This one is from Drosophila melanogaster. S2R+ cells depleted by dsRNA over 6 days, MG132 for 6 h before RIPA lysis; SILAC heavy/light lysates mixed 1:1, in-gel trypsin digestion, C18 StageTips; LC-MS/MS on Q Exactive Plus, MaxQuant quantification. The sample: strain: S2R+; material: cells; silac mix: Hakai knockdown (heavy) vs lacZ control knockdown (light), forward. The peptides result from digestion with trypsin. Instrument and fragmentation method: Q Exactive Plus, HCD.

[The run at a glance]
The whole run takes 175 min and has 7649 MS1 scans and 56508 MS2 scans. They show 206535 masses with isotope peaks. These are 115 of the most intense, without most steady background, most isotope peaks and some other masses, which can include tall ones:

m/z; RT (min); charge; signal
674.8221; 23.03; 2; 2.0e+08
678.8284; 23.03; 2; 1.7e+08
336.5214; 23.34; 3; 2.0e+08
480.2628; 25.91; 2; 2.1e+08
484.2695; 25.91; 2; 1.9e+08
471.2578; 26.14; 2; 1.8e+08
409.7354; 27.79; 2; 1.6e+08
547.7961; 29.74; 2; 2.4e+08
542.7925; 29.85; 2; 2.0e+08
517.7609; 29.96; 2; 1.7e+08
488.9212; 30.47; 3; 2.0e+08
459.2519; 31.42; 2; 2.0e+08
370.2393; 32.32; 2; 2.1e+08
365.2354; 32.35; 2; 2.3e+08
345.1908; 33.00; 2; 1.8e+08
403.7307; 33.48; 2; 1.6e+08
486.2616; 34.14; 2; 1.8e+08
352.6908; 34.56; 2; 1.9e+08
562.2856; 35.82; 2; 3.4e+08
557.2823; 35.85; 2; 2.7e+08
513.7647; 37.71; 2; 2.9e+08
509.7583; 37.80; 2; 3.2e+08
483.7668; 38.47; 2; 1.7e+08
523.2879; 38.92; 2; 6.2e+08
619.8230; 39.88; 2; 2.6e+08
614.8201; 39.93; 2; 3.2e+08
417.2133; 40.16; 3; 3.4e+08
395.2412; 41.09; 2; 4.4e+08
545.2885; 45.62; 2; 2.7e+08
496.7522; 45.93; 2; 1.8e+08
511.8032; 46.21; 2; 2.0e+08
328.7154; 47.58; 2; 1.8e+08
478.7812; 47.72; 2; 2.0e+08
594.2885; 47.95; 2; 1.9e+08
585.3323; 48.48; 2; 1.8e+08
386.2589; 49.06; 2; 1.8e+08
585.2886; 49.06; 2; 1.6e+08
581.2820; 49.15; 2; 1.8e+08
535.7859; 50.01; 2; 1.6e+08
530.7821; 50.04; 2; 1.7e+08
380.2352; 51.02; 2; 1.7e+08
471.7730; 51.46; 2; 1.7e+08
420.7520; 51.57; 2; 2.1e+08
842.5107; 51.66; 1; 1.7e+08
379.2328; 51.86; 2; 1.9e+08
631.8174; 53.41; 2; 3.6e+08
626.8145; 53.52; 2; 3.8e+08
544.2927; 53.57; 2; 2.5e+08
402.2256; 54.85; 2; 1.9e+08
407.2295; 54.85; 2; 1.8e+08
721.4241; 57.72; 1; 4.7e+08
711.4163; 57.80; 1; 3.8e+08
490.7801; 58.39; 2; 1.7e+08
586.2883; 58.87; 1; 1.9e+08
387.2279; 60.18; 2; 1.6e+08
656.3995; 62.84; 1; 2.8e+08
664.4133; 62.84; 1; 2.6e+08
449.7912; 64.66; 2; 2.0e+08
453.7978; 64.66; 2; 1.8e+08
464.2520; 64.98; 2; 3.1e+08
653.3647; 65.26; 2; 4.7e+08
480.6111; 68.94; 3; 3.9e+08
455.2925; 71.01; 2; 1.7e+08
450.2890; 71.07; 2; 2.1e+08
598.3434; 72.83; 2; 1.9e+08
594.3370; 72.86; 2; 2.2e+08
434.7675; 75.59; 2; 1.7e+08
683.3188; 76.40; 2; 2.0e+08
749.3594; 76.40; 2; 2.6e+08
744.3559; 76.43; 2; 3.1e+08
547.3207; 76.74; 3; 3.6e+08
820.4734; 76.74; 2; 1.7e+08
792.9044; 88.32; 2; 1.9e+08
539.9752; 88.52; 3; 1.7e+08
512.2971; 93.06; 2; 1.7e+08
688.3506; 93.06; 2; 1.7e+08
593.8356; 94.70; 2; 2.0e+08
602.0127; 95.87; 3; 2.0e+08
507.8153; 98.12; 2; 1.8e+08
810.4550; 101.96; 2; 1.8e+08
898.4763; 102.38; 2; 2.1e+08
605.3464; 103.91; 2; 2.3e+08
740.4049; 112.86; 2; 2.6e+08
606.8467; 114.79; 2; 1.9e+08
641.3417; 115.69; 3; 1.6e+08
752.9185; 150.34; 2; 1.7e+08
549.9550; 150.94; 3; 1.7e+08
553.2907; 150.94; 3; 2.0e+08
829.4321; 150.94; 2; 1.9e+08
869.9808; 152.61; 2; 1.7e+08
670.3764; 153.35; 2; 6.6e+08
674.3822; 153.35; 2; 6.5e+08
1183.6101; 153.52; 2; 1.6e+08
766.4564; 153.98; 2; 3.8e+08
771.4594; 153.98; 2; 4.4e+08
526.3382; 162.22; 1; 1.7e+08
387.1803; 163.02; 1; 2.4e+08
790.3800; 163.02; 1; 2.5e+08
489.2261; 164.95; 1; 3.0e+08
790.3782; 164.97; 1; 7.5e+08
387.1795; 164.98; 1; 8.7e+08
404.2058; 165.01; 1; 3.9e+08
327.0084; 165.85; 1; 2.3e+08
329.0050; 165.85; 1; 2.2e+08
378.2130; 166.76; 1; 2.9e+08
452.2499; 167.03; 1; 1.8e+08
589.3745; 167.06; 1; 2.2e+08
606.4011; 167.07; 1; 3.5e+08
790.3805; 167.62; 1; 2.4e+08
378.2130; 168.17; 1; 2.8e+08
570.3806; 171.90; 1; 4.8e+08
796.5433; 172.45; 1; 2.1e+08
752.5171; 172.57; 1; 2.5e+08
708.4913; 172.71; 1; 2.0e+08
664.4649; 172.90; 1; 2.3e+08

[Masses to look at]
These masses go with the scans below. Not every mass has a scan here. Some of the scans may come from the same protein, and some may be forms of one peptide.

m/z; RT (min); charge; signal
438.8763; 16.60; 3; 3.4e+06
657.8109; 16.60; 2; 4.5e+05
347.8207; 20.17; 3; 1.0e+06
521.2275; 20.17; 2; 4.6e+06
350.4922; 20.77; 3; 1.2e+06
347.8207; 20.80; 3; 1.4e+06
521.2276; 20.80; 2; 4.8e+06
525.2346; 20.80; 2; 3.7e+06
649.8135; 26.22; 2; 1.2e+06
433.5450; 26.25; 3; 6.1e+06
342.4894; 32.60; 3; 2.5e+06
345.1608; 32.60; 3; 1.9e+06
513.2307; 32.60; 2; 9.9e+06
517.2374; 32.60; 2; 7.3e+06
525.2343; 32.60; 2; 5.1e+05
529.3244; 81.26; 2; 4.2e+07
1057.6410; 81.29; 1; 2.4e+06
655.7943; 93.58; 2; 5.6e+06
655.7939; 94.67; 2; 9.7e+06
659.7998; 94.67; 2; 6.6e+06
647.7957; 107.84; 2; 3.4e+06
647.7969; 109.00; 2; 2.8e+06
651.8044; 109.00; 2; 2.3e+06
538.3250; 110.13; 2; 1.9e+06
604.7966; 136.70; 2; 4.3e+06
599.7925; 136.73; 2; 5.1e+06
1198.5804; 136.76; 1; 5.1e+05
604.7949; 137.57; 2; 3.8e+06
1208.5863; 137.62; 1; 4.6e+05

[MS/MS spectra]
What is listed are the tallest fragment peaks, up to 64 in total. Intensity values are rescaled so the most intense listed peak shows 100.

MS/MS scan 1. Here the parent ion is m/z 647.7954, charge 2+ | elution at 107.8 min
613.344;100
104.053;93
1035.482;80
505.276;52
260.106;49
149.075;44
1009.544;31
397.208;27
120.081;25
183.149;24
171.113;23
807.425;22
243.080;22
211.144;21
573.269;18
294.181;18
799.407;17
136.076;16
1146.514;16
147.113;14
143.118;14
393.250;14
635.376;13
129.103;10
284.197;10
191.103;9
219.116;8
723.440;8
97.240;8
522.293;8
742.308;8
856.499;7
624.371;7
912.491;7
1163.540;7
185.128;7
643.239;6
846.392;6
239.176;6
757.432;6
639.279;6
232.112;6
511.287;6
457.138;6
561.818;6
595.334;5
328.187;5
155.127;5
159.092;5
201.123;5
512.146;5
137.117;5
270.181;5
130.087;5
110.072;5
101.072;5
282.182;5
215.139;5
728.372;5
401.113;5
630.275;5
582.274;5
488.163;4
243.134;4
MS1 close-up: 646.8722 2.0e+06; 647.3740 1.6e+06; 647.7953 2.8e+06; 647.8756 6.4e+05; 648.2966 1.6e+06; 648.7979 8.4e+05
Peak assignments: 147.113 (y1), 294.181 (y2), 393.250 (y3), 522.293 (y4), 635.376 (y5), 807.425 (y7), 1035.482 (y8), 1163.540 (y9), 582.274 (y9^2+), 260.106 (b2), 488.163 (b3), 129.103 (y1-H2O), 130.087 (y1-NH3), 1146.514 (y9-NH3), 573.269 (y9-H2O^2+), 243.080 (b2-NH3), 232.112 (a2), 639.279 (p-NH3^2+), 215.139 (int LE-CO), 243.134 (int LE), 401.113 (int C[Nethylmaleimide]GD), 101.072 (immonium Q), 104.053 (immonium M), 120.081 (immonium F)
Possible identities:
1. MQC[Nethylmaleimide]GDLEVFK (prob. 99%)

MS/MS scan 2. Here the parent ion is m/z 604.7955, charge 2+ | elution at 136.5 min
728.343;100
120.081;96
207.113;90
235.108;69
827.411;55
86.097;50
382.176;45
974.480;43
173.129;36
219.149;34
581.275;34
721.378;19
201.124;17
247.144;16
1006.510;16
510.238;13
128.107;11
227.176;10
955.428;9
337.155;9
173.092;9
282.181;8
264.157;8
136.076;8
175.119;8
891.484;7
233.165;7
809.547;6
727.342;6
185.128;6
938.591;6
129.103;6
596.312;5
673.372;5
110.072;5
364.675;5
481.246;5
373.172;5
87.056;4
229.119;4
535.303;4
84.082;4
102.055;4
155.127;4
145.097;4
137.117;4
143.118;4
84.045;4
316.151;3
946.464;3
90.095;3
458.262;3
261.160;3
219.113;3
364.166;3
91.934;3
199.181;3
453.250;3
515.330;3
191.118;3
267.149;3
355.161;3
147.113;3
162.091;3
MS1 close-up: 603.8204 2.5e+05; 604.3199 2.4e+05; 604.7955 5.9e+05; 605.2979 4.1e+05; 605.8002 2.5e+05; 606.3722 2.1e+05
Peak assignments: 185.128 (y1), 282.181 (y2), 510.238 (y3), 581.275 (y4), 728.343 (y5), 364.675 (y5^2+), 827.411 (y6), 974.480 (y7), 235.108 (b2), 382.176 (b3), 481.246 (b4), 364.166 (b3-H2O), 207.113 (a2), 453.250 (a4), 191.118 (int FA-CO), 219.113 (int FA), 219.149 (int FV-CO), 247.144 (int FV), 120.081 (immonium F)
Possible identities:
1. SFFVFAC[Nethylmaleimide]PR[Label:13C(6)15N(4)] (prob. 99%)

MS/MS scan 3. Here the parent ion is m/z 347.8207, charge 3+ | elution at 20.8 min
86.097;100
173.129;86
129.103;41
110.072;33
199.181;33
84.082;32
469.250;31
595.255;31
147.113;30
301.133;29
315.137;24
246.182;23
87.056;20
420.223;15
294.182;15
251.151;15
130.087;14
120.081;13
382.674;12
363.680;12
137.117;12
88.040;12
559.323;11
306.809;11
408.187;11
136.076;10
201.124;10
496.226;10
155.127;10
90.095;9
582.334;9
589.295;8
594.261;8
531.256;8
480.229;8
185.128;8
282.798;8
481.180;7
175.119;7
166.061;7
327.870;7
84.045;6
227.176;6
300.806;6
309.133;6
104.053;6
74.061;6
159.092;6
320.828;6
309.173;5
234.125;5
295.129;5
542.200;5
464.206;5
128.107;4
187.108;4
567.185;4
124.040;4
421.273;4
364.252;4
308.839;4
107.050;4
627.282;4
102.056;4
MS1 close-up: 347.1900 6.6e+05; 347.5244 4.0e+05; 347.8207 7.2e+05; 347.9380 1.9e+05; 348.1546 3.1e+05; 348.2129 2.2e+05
Peak assignments: 147.113 (y1), 74.061 (y1^2+), 294.182 (y2), 627.282 (y5), 382.674 (y6^2+), 464.206 (y7^2+), 129.103 (y1-H2O), 130.087 (y1-NH3), 87.056 (a1), 84.082 (immonium K-NH3), 88.040 (immonium D), 104.053 (immonium M), 110.072 (immonium H), 120.081 (immonium F), 136.076 (immonium Y)
Possible identities:
1. NYHDAM[Oxidation]FK (prob. 99%)

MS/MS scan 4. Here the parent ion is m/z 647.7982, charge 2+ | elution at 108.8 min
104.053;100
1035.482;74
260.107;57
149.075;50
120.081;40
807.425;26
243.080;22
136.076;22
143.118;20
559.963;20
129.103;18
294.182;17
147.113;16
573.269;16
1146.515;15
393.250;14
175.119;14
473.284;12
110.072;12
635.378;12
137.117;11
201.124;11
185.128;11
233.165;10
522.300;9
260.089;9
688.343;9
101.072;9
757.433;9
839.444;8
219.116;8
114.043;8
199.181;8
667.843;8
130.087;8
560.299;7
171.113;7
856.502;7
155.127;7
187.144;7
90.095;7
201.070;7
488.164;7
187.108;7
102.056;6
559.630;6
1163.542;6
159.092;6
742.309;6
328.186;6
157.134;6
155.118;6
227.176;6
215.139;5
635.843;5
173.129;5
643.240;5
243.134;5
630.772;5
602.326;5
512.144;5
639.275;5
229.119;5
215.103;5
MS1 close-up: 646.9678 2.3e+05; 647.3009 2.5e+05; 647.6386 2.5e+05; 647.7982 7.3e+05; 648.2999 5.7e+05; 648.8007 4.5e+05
The same precursor as scan 1. The peaks in common include scan 1's b3, y1, y2, y3, y5, y7, y8 and y9.
Peak assignments: 147.113 (y1), 294.182 (y2), 393.250 (y3), 635.378 (y5), 807.425 (y7), 1035.482 (y8), 1163.542 (y9), 260.107 (b2), 488.164 (b3), 129.103 (y1-H2O), 130.087 (y1-NH3), 1146.515 (y9-NH3), 573.269 (y9-H2O^2+), 243.080 (b2-NH3), 639.275 (p-NH3^2+), 201.124 (int DL-CO), 215.139 (int LE-CO), 229.119 (int DL), 243.134 (int LE), 101.072 (immonium Q), 102.056 (immonium E), 104.053 (immonium M), 120.081 (immonium F)
Possible identities:
1. MQC[Nethylmaleimide]GDLEVFK (prob. 99%)

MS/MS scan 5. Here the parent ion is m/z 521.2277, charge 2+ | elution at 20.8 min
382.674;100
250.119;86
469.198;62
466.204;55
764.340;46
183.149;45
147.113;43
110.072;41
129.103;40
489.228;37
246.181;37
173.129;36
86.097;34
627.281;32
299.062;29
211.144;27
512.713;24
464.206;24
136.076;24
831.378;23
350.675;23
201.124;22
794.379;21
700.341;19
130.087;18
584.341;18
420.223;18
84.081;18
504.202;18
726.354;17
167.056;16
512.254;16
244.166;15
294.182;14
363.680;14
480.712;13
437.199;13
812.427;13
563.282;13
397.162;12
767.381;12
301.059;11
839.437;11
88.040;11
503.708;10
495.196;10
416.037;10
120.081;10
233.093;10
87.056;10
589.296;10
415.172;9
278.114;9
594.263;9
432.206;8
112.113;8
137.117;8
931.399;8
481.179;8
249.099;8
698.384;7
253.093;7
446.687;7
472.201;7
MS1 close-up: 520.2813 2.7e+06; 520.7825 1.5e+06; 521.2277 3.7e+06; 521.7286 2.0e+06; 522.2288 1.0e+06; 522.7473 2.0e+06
The same neutral mass as scan 3, in a different charge state and at about the same time. Recurring here: that scan's y1, y2, y5, y6^2+ and y7^2+.
Peak assignments: 147.113 (y1), 294.182 (y2), 512.254 (y4), 627.281 (y5), 764.340 (y6), 382.674 (y6^2+), 464.206 (y7^2+), 278.114 (b2), 415.172 (b3), 129.103 (y1-H2O), 130.087 (y1-NH3), 563.282 (y5-CH4SO), 700.341 (y6-CH4SO), 350.675 (y6-CH4SO^2+), 432.206 (y7-CH4SO^2+), 397.162 (b3-H2O), 87.056 (a1), 250.119 (a2), 489.228 (p-CH4SO^2+), 512.713 (p-NH3^2+), 481.179 (int DAM[Oxidation]F), 84.081 (immonium K-NH3), 88.040 (immonium D), 110.072 (immonium H), 120.081 (immonium F), 136.076 (immonium Y)
Possible identities:
1. NYHDAM[Oxidation]FK (prob. 99%)
Likely interfering peptide: SILHNNDVK (2+, m/z 520.28): 201.124 (b2), 246.181 (y2), 589.296 (y5), 726.354 (y6), 794.379 (b7), 839.437 (y7)

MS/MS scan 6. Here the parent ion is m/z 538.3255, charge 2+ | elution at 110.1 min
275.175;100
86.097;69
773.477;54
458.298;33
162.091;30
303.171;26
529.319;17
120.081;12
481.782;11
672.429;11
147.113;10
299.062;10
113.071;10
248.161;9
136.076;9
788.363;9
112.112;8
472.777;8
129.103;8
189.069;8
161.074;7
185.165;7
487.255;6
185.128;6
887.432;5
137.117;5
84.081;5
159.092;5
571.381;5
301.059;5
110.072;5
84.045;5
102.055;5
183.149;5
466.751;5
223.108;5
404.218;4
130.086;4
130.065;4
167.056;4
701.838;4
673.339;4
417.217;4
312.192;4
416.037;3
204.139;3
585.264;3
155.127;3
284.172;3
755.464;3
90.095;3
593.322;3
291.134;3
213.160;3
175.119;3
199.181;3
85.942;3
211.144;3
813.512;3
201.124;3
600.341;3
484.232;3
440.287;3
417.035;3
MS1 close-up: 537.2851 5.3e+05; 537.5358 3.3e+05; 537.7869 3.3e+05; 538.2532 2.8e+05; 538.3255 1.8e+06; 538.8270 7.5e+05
Peak assignments: 147.113 (y1), 248.161 (y2), 458.298 (y4), 571.381 (y5), 672.429 (y6), 773.477 (y7), 303.171 (b2), 404.218 (b3), 129.103 (y1-H2O), 130.086 (y1-NH3), 440.287 (y4-H2O), 755.464 (y7-H2O), 487.255 (b4-H2O), 600.341 (b5-H2O), 112.112 (a1), 275.175 (a2), 529.319 (p-H2O^2+), 183.149 (int LP-CO), 211.144 (int LP), 312.192 (int TLP), 84.081 (immonium K-NH3), 86.097 (immonium L/I), 136.076 (immonium Y)
Possible identities:
1. [Delta:H(2)C(2)]-LYTTLPLTK (prob. 65%)

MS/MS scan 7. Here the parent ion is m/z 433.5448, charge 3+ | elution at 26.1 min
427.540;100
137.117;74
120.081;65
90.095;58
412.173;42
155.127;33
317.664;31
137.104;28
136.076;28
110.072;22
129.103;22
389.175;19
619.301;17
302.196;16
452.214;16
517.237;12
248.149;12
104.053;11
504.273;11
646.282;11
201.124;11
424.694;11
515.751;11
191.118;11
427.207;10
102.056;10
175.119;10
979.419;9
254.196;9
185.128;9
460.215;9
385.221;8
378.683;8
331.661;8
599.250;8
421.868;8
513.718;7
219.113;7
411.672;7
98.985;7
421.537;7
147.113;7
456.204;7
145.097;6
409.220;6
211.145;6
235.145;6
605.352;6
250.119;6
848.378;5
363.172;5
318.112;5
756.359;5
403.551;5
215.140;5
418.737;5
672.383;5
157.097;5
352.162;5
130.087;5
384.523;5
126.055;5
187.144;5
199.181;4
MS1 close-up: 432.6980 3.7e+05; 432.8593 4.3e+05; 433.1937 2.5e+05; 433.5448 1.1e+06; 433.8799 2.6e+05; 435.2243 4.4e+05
Peak assignments: 155.127 (y1), 302.196 (y2), 504.273 (y4), 619.301 (y5), 756.359 (y6), 378.683 (y6^2+), 460.215 (y7^2+), 517.237 (y8^2+), 137.117 (y1-H2O), 248.149 (b2-H2O), 363.172 (b3-NH3), 331.661 (b5-H2O^2+), 389.175 (b6-H2O^2+), 848.378 (b7-H2O), 424.694 (b7-H2O^2+), 979.419 (b8-H2O), 102.056 (a1), 427.540 (p-H2O^3+), 318.112 (int DAM), 104.053 (immonium M), 110.072 (immonium H), 120.081 (immonium F), 136.076 (immonium Y)
Possible identities:
1. EK[Label:13C(6)15N(2)]NYHDAMFK[Label:13C(6)15N(2)] (prob. 99%)

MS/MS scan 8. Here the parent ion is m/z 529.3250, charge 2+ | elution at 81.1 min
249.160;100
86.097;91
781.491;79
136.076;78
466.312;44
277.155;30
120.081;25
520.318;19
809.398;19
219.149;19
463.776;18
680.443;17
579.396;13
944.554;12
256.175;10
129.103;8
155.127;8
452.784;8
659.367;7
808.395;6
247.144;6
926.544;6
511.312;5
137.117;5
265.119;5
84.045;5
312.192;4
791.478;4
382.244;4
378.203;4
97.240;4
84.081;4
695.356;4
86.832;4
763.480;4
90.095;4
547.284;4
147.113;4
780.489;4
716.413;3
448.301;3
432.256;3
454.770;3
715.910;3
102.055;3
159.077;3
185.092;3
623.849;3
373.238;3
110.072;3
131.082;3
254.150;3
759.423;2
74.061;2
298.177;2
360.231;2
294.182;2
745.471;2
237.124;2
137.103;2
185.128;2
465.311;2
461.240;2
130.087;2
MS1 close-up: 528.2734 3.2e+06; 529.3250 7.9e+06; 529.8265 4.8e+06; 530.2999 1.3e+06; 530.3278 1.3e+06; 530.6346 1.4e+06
Peak assignments: 155.127 (y1), 256.175 (y2), 466.312 (y4), 579.396 (y5), 680.443 (y6), 781.491 (y7), 944.554 (y8), 277.155 (b2), 378.203 (b3), 137.117 (y1-H2O), 448.301 (y4-H2O), 763.480 (y7-H2O), 382.244 (y7-H2O^2+), 926.544 (y8-H2O), 463.776 (y8-H2O^2+), 461.240 (b4-H2O), 249.160 (a2), 520.318 (p-H2O^2+), 237.124 (int YT-CO), 265.119 (int YT), 294.182 (int TLP-H2O), 312.192 (int TLP), 74.061 (immonium T), 86.097 (immonium L/I), 136.076 (immonium Y)
Possible identities:
1. LYTTLPLTK[Label:13C(6)15N(2)] (prob. 99%)

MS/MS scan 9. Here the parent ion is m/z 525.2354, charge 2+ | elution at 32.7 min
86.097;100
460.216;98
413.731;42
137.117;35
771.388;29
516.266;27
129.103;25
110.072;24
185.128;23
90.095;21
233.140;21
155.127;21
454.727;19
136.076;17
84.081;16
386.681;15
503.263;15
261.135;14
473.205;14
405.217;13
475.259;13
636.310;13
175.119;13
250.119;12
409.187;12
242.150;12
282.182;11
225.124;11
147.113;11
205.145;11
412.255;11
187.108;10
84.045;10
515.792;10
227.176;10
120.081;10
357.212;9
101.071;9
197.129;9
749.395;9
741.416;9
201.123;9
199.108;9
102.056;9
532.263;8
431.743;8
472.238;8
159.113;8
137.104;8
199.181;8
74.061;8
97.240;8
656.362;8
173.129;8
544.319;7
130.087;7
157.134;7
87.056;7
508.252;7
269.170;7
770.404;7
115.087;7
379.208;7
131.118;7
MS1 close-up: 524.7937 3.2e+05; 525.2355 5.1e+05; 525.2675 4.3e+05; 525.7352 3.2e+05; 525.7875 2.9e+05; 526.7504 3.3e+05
Peak assignments: -
Possible identities: unknown

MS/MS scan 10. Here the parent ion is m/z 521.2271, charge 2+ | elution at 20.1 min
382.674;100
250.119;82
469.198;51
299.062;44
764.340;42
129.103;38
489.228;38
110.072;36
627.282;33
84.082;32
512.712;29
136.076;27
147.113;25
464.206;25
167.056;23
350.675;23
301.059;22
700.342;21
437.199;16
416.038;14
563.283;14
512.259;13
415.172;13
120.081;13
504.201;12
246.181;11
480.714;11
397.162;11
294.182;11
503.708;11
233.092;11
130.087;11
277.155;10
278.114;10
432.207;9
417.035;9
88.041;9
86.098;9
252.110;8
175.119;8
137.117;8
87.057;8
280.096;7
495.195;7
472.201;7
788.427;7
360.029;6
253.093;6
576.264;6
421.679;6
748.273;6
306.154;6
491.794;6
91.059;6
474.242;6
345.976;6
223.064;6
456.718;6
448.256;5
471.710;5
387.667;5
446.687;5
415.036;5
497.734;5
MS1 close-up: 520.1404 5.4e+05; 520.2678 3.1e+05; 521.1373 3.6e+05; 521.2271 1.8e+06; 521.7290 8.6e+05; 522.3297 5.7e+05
The same neutral mass as scan 3, in a different charge state. Shared peaks include that scan's y1, y2, y5, y6^2+ and y7^2+.
Peak assignments: 147.113 (y1), 294.182 (y2), 512.259 (y4), 627.282 (y5), 764.340 (y6), 382.674 (y6^2+), 464.206 (y7^2+), 278.114 (b2), 415.172 (b3), 748.273 (b6), 129.103 (y1-H2O), 130.087 (y1-NH3), 277.155 (y2-NH3), 448.256 (y4-CH4SO), 563.283 (y5-CH4SO), 700.342 (y6-CH4SO), 350.675 (y6-CH4SO^2+), 432.207 (y7-CH4SO^2+), 397.162 (b3-H2O), 87.057 (a1), 250.119 (a2), 489.228 (p-CH4SO^2+), 512.712 (p-NH3^2+), 253.093 (int HD), 84.082 (immonium K-NH3), 88.041 (immonium D), 110.072 (immonium H), 120.081 (immonium F), 136.076 (immonium Y)
Possible identities:
1. NYHDAM[Oxidation]FK (prob. 99%)

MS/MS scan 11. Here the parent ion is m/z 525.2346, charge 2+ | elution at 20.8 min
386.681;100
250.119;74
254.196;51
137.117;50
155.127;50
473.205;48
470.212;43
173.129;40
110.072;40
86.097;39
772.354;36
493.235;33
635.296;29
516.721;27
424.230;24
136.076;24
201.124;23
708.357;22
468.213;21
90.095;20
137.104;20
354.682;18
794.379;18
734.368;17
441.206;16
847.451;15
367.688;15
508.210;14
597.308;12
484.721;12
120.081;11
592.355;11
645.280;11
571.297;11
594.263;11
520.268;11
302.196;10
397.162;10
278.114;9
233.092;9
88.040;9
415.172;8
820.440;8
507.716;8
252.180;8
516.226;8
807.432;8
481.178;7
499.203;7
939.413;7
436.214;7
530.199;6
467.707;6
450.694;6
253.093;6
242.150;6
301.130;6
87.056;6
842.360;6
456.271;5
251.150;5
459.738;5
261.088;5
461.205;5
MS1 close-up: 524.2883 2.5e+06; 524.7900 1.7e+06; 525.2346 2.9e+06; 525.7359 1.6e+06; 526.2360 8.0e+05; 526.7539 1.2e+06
Relative to scan 5, the neutral mass is about 8.01 Da heavier. Recurring here: scan 5's b2 and b3. Shifted by that mass: that scan's y1 to 155.127, y2 to 302.196, y4 to 520.268, y5 to 635.296, y6 to 772.354.
Peak assignments: 155.127 (y1), 302.196 (y2), 520.268 (y4), 635.296 (y5), 772.354 (y6), 386.681 (y6^2+), 468.213 (y7^2+), 278.114 (b2), 415.172 (b3), 530.199 (b4), 137.117 (y1-H2O), 456.271 (y4-CH4SO), 571.297 (y5-CH4SO), 708.357 (y6-CH4SO), 354.682 (y6-CH4SO^2+), 436.214 (y7-CH4SO^2+), 261.088 (b2-NH3), 397.162 (b3-H2O), 87.056 (a1), 250.119 (a2), 493.235 (p-CH4SO^2+), 516.226 (p-H2O^2+), 516.721 (p-NH3^2+), 481.178 (int DAM[Oxidation]F), 88.040 (immonium D), 110.072 (immonium H), 120.081 (immonium F), 136.076 (immonium Y)
Possible identities:
1. NYHDAM[Oxidation]FK[Label:13C(6)15N(2)] (prob. 99%)

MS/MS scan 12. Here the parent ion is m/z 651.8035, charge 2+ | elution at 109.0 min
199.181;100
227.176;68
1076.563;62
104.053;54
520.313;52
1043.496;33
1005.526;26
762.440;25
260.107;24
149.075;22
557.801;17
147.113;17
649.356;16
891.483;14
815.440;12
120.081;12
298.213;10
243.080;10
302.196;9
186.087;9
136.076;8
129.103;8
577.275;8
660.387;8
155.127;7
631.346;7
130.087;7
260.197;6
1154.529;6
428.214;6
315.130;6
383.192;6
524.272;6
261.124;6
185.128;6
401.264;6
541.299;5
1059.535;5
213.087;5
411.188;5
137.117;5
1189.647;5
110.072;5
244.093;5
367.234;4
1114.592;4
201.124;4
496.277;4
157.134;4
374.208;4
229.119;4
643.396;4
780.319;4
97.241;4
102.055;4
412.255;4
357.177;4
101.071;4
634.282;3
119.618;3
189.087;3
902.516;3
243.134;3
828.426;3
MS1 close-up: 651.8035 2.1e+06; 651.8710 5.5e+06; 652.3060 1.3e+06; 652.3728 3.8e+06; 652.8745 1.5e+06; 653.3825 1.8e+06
Against scan 4, this peptide measures about 8.01 Da heavier. Shared peaks include that scan's b2. Moved by the same mass: that scan's y1 to 155.127, y2 to 302.196, y3 to 401.264, y5 to 643.396, y7 to 815.440.
Peak assignments: 155.127 (y1), 302.196 (y2), 401.264 (y3), 643.396 (y5), 815.440 (y7), 1043.496 (y8), 260.107 (b2), 137.117 (y1-H2O), 1154.529 (y9-NH3), 577.275 (y9-H2O^2+), 243.080 (b2-NH3), 101.071 (immonium Q), 102.055 (immonium E), 104.053 (immonium M), 120.081 (immonium F)
Possible identities:
1. MQC[Nethylmaleimide]GDLEVFK[Label:13C(6)15N(2)] (prob. 99%)

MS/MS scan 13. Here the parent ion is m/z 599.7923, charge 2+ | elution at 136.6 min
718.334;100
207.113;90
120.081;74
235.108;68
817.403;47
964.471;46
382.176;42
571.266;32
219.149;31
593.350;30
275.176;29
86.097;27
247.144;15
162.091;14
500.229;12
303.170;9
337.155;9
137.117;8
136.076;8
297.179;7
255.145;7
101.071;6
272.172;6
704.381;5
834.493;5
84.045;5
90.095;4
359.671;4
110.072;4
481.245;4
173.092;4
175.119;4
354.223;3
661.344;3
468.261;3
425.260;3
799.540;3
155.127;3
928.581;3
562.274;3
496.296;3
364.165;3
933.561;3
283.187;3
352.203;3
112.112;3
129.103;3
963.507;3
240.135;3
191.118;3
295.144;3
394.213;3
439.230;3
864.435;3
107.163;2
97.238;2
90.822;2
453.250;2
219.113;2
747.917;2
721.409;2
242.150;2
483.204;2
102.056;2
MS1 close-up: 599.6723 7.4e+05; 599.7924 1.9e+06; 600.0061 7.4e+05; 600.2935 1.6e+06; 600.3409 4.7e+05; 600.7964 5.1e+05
Relative to scan 2, the neutral mass is about 10.01 Da lighter. Shared peaks include that scan's b2, b3 and b4. Moved by the same mass: that scan's y1 to 175.119, y2 to 272.172, y3 to 500.229, y4 to 571.266, y5 to 718.334.
Peak assignments: 175.119 (y1), 272.172 (y2), 500.229 (y3), 571.266 (y4), 718.334 (y5), 359.671 (y5^2+), 817.403 (y6), 964.471 (y7), 235.108 (b2), 382.176 (b3), 481.245 (b4), 255.145 (y2-NH3), 483.204 (y3-NH3), 364.165 (b3-H2O), 207.113 (a2), 453.250 (a4), 191.118 (int FA-CO), 219.113 (int FA), 219.149 (int FV-CO), 247.144 (int FV), 295.144 (int FF), 394.213 (int FFV), 120.081 (immonium F)
Possible identities:
1. SFFVFAC[Nethylmaleimide]PR (prob. 99%)

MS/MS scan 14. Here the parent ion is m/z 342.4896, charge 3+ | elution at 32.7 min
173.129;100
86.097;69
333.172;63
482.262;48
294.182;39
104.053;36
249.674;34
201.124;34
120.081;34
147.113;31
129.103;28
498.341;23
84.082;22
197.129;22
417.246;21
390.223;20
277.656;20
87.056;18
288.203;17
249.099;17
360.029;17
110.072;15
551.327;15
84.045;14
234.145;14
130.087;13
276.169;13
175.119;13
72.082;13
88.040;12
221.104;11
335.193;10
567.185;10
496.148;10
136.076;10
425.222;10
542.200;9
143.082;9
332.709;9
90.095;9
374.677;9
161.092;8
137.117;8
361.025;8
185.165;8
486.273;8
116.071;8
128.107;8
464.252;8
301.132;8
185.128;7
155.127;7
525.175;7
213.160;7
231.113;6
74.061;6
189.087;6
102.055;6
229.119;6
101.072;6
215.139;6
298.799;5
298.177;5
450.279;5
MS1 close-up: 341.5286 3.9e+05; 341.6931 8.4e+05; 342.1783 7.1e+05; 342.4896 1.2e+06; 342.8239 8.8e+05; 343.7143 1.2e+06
Relative to scan 10, the neutral mass is about 15.99 Da lighter. Shared peaks include that scan's y1 and y2. Moved by the same mass, divided by the ion's charge: scan 10's y6^2+ to 374.677.
Peak assignments: 147.113 (y1), 74.061 (y1^2+), 294.182 (y2), 425.222 (y3), 374.677 (y6^2+), 129.103 (y1-H2O), 130.087 (y1-NH3), 276.169 (y2-H2O), 87.056 (a1), 84.082 (immonium K-NH3), 88.040 (immonium D), 104.053 (immonium M), 110.072 (immonium H), 120.081 (immonium F), 136.076 (immonium Y)
Possible identities:
1. NYHDAMFK (prob. 98%)

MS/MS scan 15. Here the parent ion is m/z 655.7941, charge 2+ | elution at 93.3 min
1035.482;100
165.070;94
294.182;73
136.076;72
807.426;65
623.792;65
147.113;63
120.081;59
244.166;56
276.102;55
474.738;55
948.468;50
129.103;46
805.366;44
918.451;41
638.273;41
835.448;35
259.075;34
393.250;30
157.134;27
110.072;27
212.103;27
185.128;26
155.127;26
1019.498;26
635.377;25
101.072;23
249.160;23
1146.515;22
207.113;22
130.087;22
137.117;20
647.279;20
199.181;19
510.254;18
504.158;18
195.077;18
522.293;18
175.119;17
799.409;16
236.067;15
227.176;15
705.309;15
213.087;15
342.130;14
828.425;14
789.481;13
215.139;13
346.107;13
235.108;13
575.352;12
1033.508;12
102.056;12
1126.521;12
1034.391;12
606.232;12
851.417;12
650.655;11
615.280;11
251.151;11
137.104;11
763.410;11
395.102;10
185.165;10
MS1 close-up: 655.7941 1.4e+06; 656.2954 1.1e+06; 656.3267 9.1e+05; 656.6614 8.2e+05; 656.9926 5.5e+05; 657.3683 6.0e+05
Relative to scan 4, this peptide measures about 15.99 Da heavier. The peaks in common include scan 4's y1, y2, y3, y5, y7 and y8. Moved by the same mass: scan 4's b2 to 276.102, b3 to 504.158.
Peak assignments: 147.113 (y1), 294.182 (y2), 393.250 (y3), 522.293 (y4), 635.377 (y5), 807.426 (y7), 1035.482 (y8), 276.102 (b2), 504.158 (b3), 129.103 (y1-H2O), 130.087 (y1-NH3), 1146.515 (y9-NH3), 212.103 (b2-CH4SO), 259.075 (b2-NH3), 623.792 (p-CH4SO^2+), 647.279 (p-NH3^2+), 101.072 (immonium Q), 102.056 (immonium E), 120.081 (immonium F)
Possible identities:
1. M[Oxidation]QC[Nethylmaleimide]GDLEVFK (prob. 99%)

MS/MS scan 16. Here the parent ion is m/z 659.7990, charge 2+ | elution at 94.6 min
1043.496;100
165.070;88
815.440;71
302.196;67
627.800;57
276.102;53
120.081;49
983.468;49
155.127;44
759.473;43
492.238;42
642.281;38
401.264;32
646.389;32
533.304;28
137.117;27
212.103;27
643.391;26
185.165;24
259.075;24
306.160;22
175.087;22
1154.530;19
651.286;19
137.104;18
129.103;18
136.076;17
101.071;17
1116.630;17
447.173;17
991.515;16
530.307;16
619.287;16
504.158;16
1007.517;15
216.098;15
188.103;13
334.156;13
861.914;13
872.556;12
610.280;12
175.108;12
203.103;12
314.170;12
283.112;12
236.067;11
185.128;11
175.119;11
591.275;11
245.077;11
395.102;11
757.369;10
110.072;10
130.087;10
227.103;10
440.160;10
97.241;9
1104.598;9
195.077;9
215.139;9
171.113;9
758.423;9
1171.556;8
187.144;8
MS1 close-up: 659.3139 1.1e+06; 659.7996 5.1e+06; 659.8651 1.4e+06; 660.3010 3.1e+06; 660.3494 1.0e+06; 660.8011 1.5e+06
Relative to scan 15, the neutral mass is about 8.01 Da heavier. Shared peaks include scan 15's b2 and b3. Moved by the same mass: scan 15's y1 to 155.127, y2 to 302.196, y3 to 401.264, y4 to 530.307, y5 to 643.391.
Peak assignments: 155.127 (y1), 302.196 (y2), 401.264 (y3), 530.307 (y4), 643.391 (y5), 758.423 (y6), 815.440 (y7), 1043.496 (y8), 1171.556 (y9), 276.102 (b2), 504.158 (b3), 137.117 (y1-H2O), 1154.530 (y9-NH3), 212.103 (b2-CH4SO), 259.075 (b2-NH3), 440.160 (b3-CH4SO), 627.800 (p-CH4SO^2+), 651.286 (p-NH3^2+), 101.071 (immonium Q), 120.081 (immonium F)
Possible identities:
1. M[Oxidation]QC[Nethylmaleimide]GDLEVFK[Label:13C(6)15N(2)] (prob. 99%)

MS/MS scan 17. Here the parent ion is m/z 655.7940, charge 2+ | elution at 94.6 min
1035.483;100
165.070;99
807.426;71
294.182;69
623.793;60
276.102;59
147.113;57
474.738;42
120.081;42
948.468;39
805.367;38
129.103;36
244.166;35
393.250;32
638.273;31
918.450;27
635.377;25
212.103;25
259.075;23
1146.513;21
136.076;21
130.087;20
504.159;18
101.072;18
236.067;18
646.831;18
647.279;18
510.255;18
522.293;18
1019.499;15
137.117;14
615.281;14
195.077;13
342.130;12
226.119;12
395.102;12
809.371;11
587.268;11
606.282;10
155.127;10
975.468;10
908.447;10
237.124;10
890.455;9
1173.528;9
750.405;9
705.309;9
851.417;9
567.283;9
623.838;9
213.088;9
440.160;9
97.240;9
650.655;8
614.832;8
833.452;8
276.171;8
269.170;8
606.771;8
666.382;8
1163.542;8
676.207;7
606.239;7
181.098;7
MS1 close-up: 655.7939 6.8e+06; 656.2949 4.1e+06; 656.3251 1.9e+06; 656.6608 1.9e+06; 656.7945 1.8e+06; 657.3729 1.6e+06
The same precursor as scan 15. The peaks in common include that scan's b3, y1, y2, y3, y4, y5, y7 and y8.
Peak assignments: 147.113 (y1), 294.182 (y2), 393.250 (y3), 522.293 (y4), 635.377 (y5), 750.405 (y6), 807.426 (y7), 1035.483 (y8), 1163.542 (y9), 276.102 (b2), 504.159 (b3), 676.207 (b5), 129.103 (y1-H2O), 130.087 (y1-NH3), 276.171 (y2-H2O), 1146.513 (y9-NH3), 212.103 (b2-CH4SO), 259.075 (b2-NH3), 440.160 (b3-CH4SO), 623.793 (p-CH4SO^2+), 647.279 (p-NH3^2+), 101.072 (immonium Q), 120.081 (immonium F)
Possible identities:
1. M[Oxidation]QC[Nethylmaleimide]GDLEVFK (prob. 99%)

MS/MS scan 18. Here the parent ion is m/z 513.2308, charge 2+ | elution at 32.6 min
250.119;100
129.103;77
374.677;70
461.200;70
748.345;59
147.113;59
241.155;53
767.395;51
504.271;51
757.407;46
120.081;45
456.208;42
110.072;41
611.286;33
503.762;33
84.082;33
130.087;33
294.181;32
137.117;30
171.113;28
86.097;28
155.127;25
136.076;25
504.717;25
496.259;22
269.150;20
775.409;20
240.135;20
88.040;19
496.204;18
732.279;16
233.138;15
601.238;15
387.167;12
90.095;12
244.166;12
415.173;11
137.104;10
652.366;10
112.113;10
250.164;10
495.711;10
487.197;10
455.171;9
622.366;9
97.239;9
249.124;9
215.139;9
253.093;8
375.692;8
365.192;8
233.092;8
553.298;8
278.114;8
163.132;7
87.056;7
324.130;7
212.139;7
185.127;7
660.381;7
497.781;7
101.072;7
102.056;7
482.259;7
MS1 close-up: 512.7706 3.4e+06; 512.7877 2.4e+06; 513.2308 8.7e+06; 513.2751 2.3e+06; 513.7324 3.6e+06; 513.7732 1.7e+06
Same neutral mass as scan 14, in a different charge state and at about the same time. Recurring here: scan 14's y1, y2 and y6^2+.
Peak assignments: 147.113 (y1), 294.181 (y2), 496.259 (y4), 611.286 (y5), 748.345 (y6), 374.677 (y6^2+), 456.208 (y7^2+), 278.114 (b2), 415.173 (b3), 601.238 (b5), 732.279 (b6), 129.103 (y1-H2O), 130.087 (y1-NH3), 87.056 (a1), 250.119 (a2), 504.717 (p-NH3^2+), 253.093 (int HD), 324.130 (int HDA), 455.171 (int HDAM), 487.197 (int YHDA), 84.082 (immonium K-NH3), 88.040 (immonium D), 110.072 (immonium H), 120.081 (immonium F), 136.076 (immonium Y)
Possible identities:
1. NYHDAMFK (prob. 99%)

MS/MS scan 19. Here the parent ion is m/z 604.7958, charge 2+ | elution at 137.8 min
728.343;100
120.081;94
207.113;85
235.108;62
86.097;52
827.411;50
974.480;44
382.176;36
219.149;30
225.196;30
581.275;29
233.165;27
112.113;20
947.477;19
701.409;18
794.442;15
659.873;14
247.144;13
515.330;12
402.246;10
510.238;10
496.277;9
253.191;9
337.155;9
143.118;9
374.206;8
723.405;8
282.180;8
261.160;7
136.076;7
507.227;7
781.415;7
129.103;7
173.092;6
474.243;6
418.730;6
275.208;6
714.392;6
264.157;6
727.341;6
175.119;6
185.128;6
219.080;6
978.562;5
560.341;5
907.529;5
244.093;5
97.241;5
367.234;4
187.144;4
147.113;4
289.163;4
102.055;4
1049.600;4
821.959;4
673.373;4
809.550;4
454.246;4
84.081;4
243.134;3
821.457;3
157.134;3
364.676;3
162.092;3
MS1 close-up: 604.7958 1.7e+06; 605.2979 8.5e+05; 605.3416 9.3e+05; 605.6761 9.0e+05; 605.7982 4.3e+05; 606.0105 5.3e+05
Same precursor as scan 2. The peaks in common include scan 2's y1, y2, y3, y4, y5, y5^2+, y6 and y7.
Peak assignments: 185.128 (y1), 282.180 (y2), 510.238 (y3), 581.275 (y4), 728.343 (y5), 364.676 (y5^2+), 827.411 (y6), 974.480 (y7), 235.108 (b2), 382.176 (b3), 207.113 (a2), 219.149 (int FV-CO), 247.144 (int FV), 120.081 (immonium F)
Possible identities:
1. SFFVFAC[Nethylmaleimide]PR[Label:13C(6)15N(4)] (prob. 99%)

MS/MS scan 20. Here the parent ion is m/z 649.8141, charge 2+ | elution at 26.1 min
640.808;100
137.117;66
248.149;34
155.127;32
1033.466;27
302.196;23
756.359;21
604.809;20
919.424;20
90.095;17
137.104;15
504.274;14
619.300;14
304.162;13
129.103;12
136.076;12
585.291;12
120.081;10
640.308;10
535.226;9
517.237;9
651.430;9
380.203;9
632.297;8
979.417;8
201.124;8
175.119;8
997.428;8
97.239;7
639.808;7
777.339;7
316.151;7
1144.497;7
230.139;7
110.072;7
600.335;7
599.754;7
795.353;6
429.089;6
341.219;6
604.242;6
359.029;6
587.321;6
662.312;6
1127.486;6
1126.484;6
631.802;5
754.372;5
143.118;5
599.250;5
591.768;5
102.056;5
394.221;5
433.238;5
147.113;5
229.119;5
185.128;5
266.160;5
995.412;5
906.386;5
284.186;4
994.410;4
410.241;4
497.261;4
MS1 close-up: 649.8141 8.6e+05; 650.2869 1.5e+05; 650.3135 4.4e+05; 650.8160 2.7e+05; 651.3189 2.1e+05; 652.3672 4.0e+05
Same neutral mass as scan 7, at another charge and at about the same time. Shared peaks include scan 7's y1, y2, y4, y5, y6 and y8^2+.
Peak assignments: 155.127 (y1), 302.196 (y2), 433.238 (y3), 504.274 (y4), 619.300 (y5), 756.359 (y6), 919.424 (y7), 1033.466 (y8), 517.237 (y8^2+), 585.291 (y9^2+), 266.160 (b2), 380.203 (b3), 795.353 (b6), 997.428 (b8), 1144.497 (b9), 137.117 (y1-H2O), 284.186 (y2-H2O), 248.149 (b2-H2O), 662.312 (b5-H2O), 777.339 (b6-H2O), 979.417 (b8-H2O), 1126.484 (b9-H2O), 102.056 (a1), 640.808 (p-H2O^2+), 110.072 (immonium H), 120.081 (immonium F), 136.076 (immonium Y), 1127.486 (b9-H2O isotope)
Possible identities:
1. EK[Label:13C(6)15N(2)]NYHDAMFK[Label:13C(6)15N(2)] (prob. 99%)

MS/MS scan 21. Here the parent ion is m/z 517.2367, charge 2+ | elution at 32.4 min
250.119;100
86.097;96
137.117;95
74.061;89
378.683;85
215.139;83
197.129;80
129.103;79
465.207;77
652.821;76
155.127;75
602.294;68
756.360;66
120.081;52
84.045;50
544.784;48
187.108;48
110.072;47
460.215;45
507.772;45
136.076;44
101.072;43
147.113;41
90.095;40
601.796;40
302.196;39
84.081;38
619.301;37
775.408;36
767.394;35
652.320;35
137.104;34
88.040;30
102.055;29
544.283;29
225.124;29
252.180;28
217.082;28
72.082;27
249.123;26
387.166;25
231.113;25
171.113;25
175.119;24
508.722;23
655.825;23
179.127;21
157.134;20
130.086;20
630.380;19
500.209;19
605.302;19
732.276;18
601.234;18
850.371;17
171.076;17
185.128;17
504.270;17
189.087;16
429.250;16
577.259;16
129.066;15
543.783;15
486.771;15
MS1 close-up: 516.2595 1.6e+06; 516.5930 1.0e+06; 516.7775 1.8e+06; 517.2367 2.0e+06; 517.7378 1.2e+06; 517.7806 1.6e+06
Against scan 18, the neutral mass is about 8.01 Da heavier. The peaks in common include scan 18's b5 and b6. Shifted by that mass: scan 18's y1 to 155.127, y2 to 302.196, y4 to 504.270, y5 to 619.301, y6 to 756.360.
Peak assignments: 155.127 (y1), 302.196 (y2), 504.270 (y4), 619.301 (y5), 756.360 (y6), 378.683 (y6^2+), 460.215 (y7^2+), 601.234 (b5), 732.276 (b6), 137.117 (y1-H2O), 250.119 (a2), 508.722 (p-NH3^2+), 88.040 (immonium D), 110.072 (immonium H), 120.081 (immonium F), 136.076 (immonium Y)
Possible identities:
1. NYHDAMFK[Label:13C(6)15N(2)] (prob. 99%)

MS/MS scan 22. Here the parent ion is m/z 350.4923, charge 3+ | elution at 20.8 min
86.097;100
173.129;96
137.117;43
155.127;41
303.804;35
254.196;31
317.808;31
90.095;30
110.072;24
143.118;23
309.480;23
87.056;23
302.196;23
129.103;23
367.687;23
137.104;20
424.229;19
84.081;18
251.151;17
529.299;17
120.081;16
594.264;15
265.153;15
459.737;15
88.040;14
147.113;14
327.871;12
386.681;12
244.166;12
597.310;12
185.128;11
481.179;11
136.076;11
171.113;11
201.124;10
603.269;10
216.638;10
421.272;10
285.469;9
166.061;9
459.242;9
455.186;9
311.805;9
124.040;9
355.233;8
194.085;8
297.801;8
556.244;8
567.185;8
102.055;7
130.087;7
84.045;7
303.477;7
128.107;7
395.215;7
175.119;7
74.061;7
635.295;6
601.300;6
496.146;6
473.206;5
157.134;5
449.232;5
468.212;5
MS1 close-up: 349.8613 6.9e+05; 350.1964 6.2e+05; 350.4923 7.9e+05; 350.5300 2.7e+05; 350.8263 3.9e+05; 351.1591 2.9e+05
Same neutral mass as scan 11, at another charge and at about the same time. The peaks in common include scan 11's y1, y2, y5, y6^2+ and y7^2+.
Peak assignments: 155.127 (y1), 302.196 (y2), 449.232 (y3), 635.295 (y5), 386.681 (y6^2+), 468.212 (y7^2+), 137.117 (y1-H2O), 87.056 (a1), 88.040 (immonium D), 110.072 (immonium H), 120.081 (immonium F), 136.076 (immonium Y)
Possible identities:
1. NYHDAM[Oxidation]FK[Label:13C(6)15N(2)] (prob. 90%)

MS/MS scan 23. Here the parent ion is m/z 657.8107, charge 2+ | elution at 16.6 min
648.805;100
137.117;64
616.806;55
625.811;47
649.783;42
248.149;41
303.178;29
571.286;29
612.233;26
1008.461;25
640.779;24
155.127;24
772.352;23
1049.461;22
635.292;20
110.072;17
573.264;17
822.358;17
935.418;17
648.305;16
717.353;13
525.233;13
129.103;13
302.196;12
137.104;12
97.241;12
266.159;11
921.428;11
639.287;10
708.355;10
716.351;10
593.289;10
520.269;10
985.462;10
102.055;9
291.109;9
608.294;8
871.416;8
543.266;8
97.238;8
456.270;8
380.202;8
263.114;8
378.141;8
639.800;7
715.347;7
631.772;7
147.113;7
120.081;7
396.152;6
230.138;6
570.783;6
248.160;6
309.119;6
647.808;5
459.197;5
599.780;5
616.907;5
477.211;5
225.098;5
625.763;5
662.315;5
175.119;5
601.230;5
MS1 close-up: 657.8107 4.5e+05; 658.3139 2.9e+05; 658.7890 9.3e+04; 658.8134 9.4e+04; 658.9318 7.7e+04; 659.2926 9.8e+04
Against scan 20, this peptide measures about 15.99 Da heavier. Shared peaks include that scan's b2, b3, y1 and y2. Moved by the same mass: that scan's y4 to 520.269, y5 to 635.292, y6 to 772.352, y7 to 935.418, y8 to 1049.461.
Peak assignments: 155.127 (y1), 302.196 (y2), 520.269 (y4), 635.292 (y5), 772.352 (y6), 935.418 (y7), 1049.461 (y8), 525.233 (y8^2+), 593.289 (y9^2+), 266.159 (b2), 380.202 (b3), 543.266 (b4), 137.117 (y1-H2O), 456.270 (y4-CH4SO), 708.355 (y6-CH4SO), 871.416 (y7-CH4SO), 985.462 (y8-CH4SO), 248.149 (b2-H2O), 662.315 (b5-H2O), 102.055 (a1), 625.811 (p-CH4SO^2+), 648.805 (p-H2O^2+), 110.072 (immonium H), 120.081 (immonium F)
Possible identities:
1. EK[Label:13C(6)15N(2)]NYHDAM[Oxidation]FK[Label:13C(6)15N(2)] (prob. 99%)

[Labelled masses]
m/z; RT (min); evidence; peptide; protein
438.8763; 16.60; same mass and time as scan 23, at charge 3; EK[Label:13C(6)15N(2)]NYHDAM[Oxidation]FK[Label:13C(6)15N(2)]; eIF3l
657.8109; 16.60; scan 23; EK[Label:13C(6)15N(2)]NYHDAM[Oxidation]FK[Label:13C(6)15N(2)]; eIF3l
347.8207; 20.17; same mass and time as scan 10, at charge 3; NYHDAM[Oxidation]FK; eIF3l
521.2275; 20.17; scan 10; NYHDAM[Oxidation]FK; eIF3l
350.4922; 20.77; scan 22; NYHDAM[Oxidation]FK[Label:13C(6)15N(2)]; eIF3l
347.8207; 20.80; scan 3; NYHDAM[Oxidation]FK; eIF3l
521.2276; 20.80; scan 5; NYHDAM[Oxidation]FK; eIF3l
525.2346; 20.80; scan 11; NYHDAM[Oxidation]FK[Label:13C(6)15N(2)]; eIF3l
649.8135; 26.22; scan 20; EK[Label:13C(6)15N(2)]NYHDAMFK[Label:13C(6)15N(2)]; eIF3l
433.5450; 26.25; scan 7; EK[Label:13C(6)15N(2)]NYHDAMFK[Label:13C(6)15N(2)]; eIF3l
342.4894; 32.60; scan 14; NYHDAMFK; eIF3l
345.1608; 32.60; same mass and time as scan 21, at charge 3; NYHDAMFK[Label:13C(6)15N(2)]; eIF3l
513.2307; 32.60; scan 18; NYHDAMFK; eIF3l
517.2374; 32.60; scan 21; NYHDAMFK[Label:13C(6)15N(2)]; eIF3l
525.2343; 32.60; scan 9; unassigned; -
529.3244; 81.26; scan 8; LYTTLPLTK[Label:13C(6)15N(2)]; eIF3l
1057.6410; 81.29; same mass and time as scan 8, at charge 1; LYTTLPLTK[Label:13C(6)15N(2)]; eIF3l
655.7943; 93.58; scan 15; M[Oxidation]QC[Nethylmaleimide]GDLEVFK; eIF3l
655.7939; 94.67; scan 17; M[Oxidation]QC[Nethylmaleimide]GDLEVFK; eIF3l
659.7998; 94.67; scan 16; M[Oxidation]QC[Nethylmaleimide]GDLEVFK[Label:13C(6)15N(2)]; eIF3l
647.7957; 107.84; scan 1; MQC[Nethylmaleimide]GDLEVFK; eIF3l
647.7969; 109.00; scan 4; MQC[Nethylmaleimide]GDLEVFK; eIF3l
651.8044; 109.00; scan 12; MQC[Nethylmaleimide]GDLEVFK[Label:13C(6)15N(2)]; eIF3l
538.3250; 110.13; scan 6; [Delta:H(2)C(2)]-LYTTLPLTK (uncertain); eIF3l, if the peptide is right
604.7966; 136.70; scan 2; SFFVFAC[Nethylmaleimide]PR[Label:13C(6)15N(4)]; eIF3l
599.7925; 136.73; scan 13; SFFVFAC[Nethylmaleimide]PR; eIF3l
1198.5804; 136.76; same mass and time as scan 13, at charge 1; SFFVFAC[Nethylmaleimide]PR; eIF3l
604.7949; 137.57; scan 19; SFFVFAC[Nethylmaleimide]PR[Label:13C(6)15N(4)]; eIF3l
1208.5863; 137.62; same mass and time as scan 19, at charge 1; SFFVFAC[Nethylmaleimide]PR[Label:13C(6)15N(4)]; eIF3l

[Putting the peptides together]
- Scans 1, 2, 3, 4, 5, 7, 8, 10, 11, 12, 13, 14, 15, 16, 17, 18, 19, 20, 21, 22 and 23: 5 peptides of Eukaryotic translation initiation factor 3 subunit L (eIF3l, Q9VTU4). These scans cover residues 363-391 and 438-446 of its 539 residues. Scan 6 may belong here too.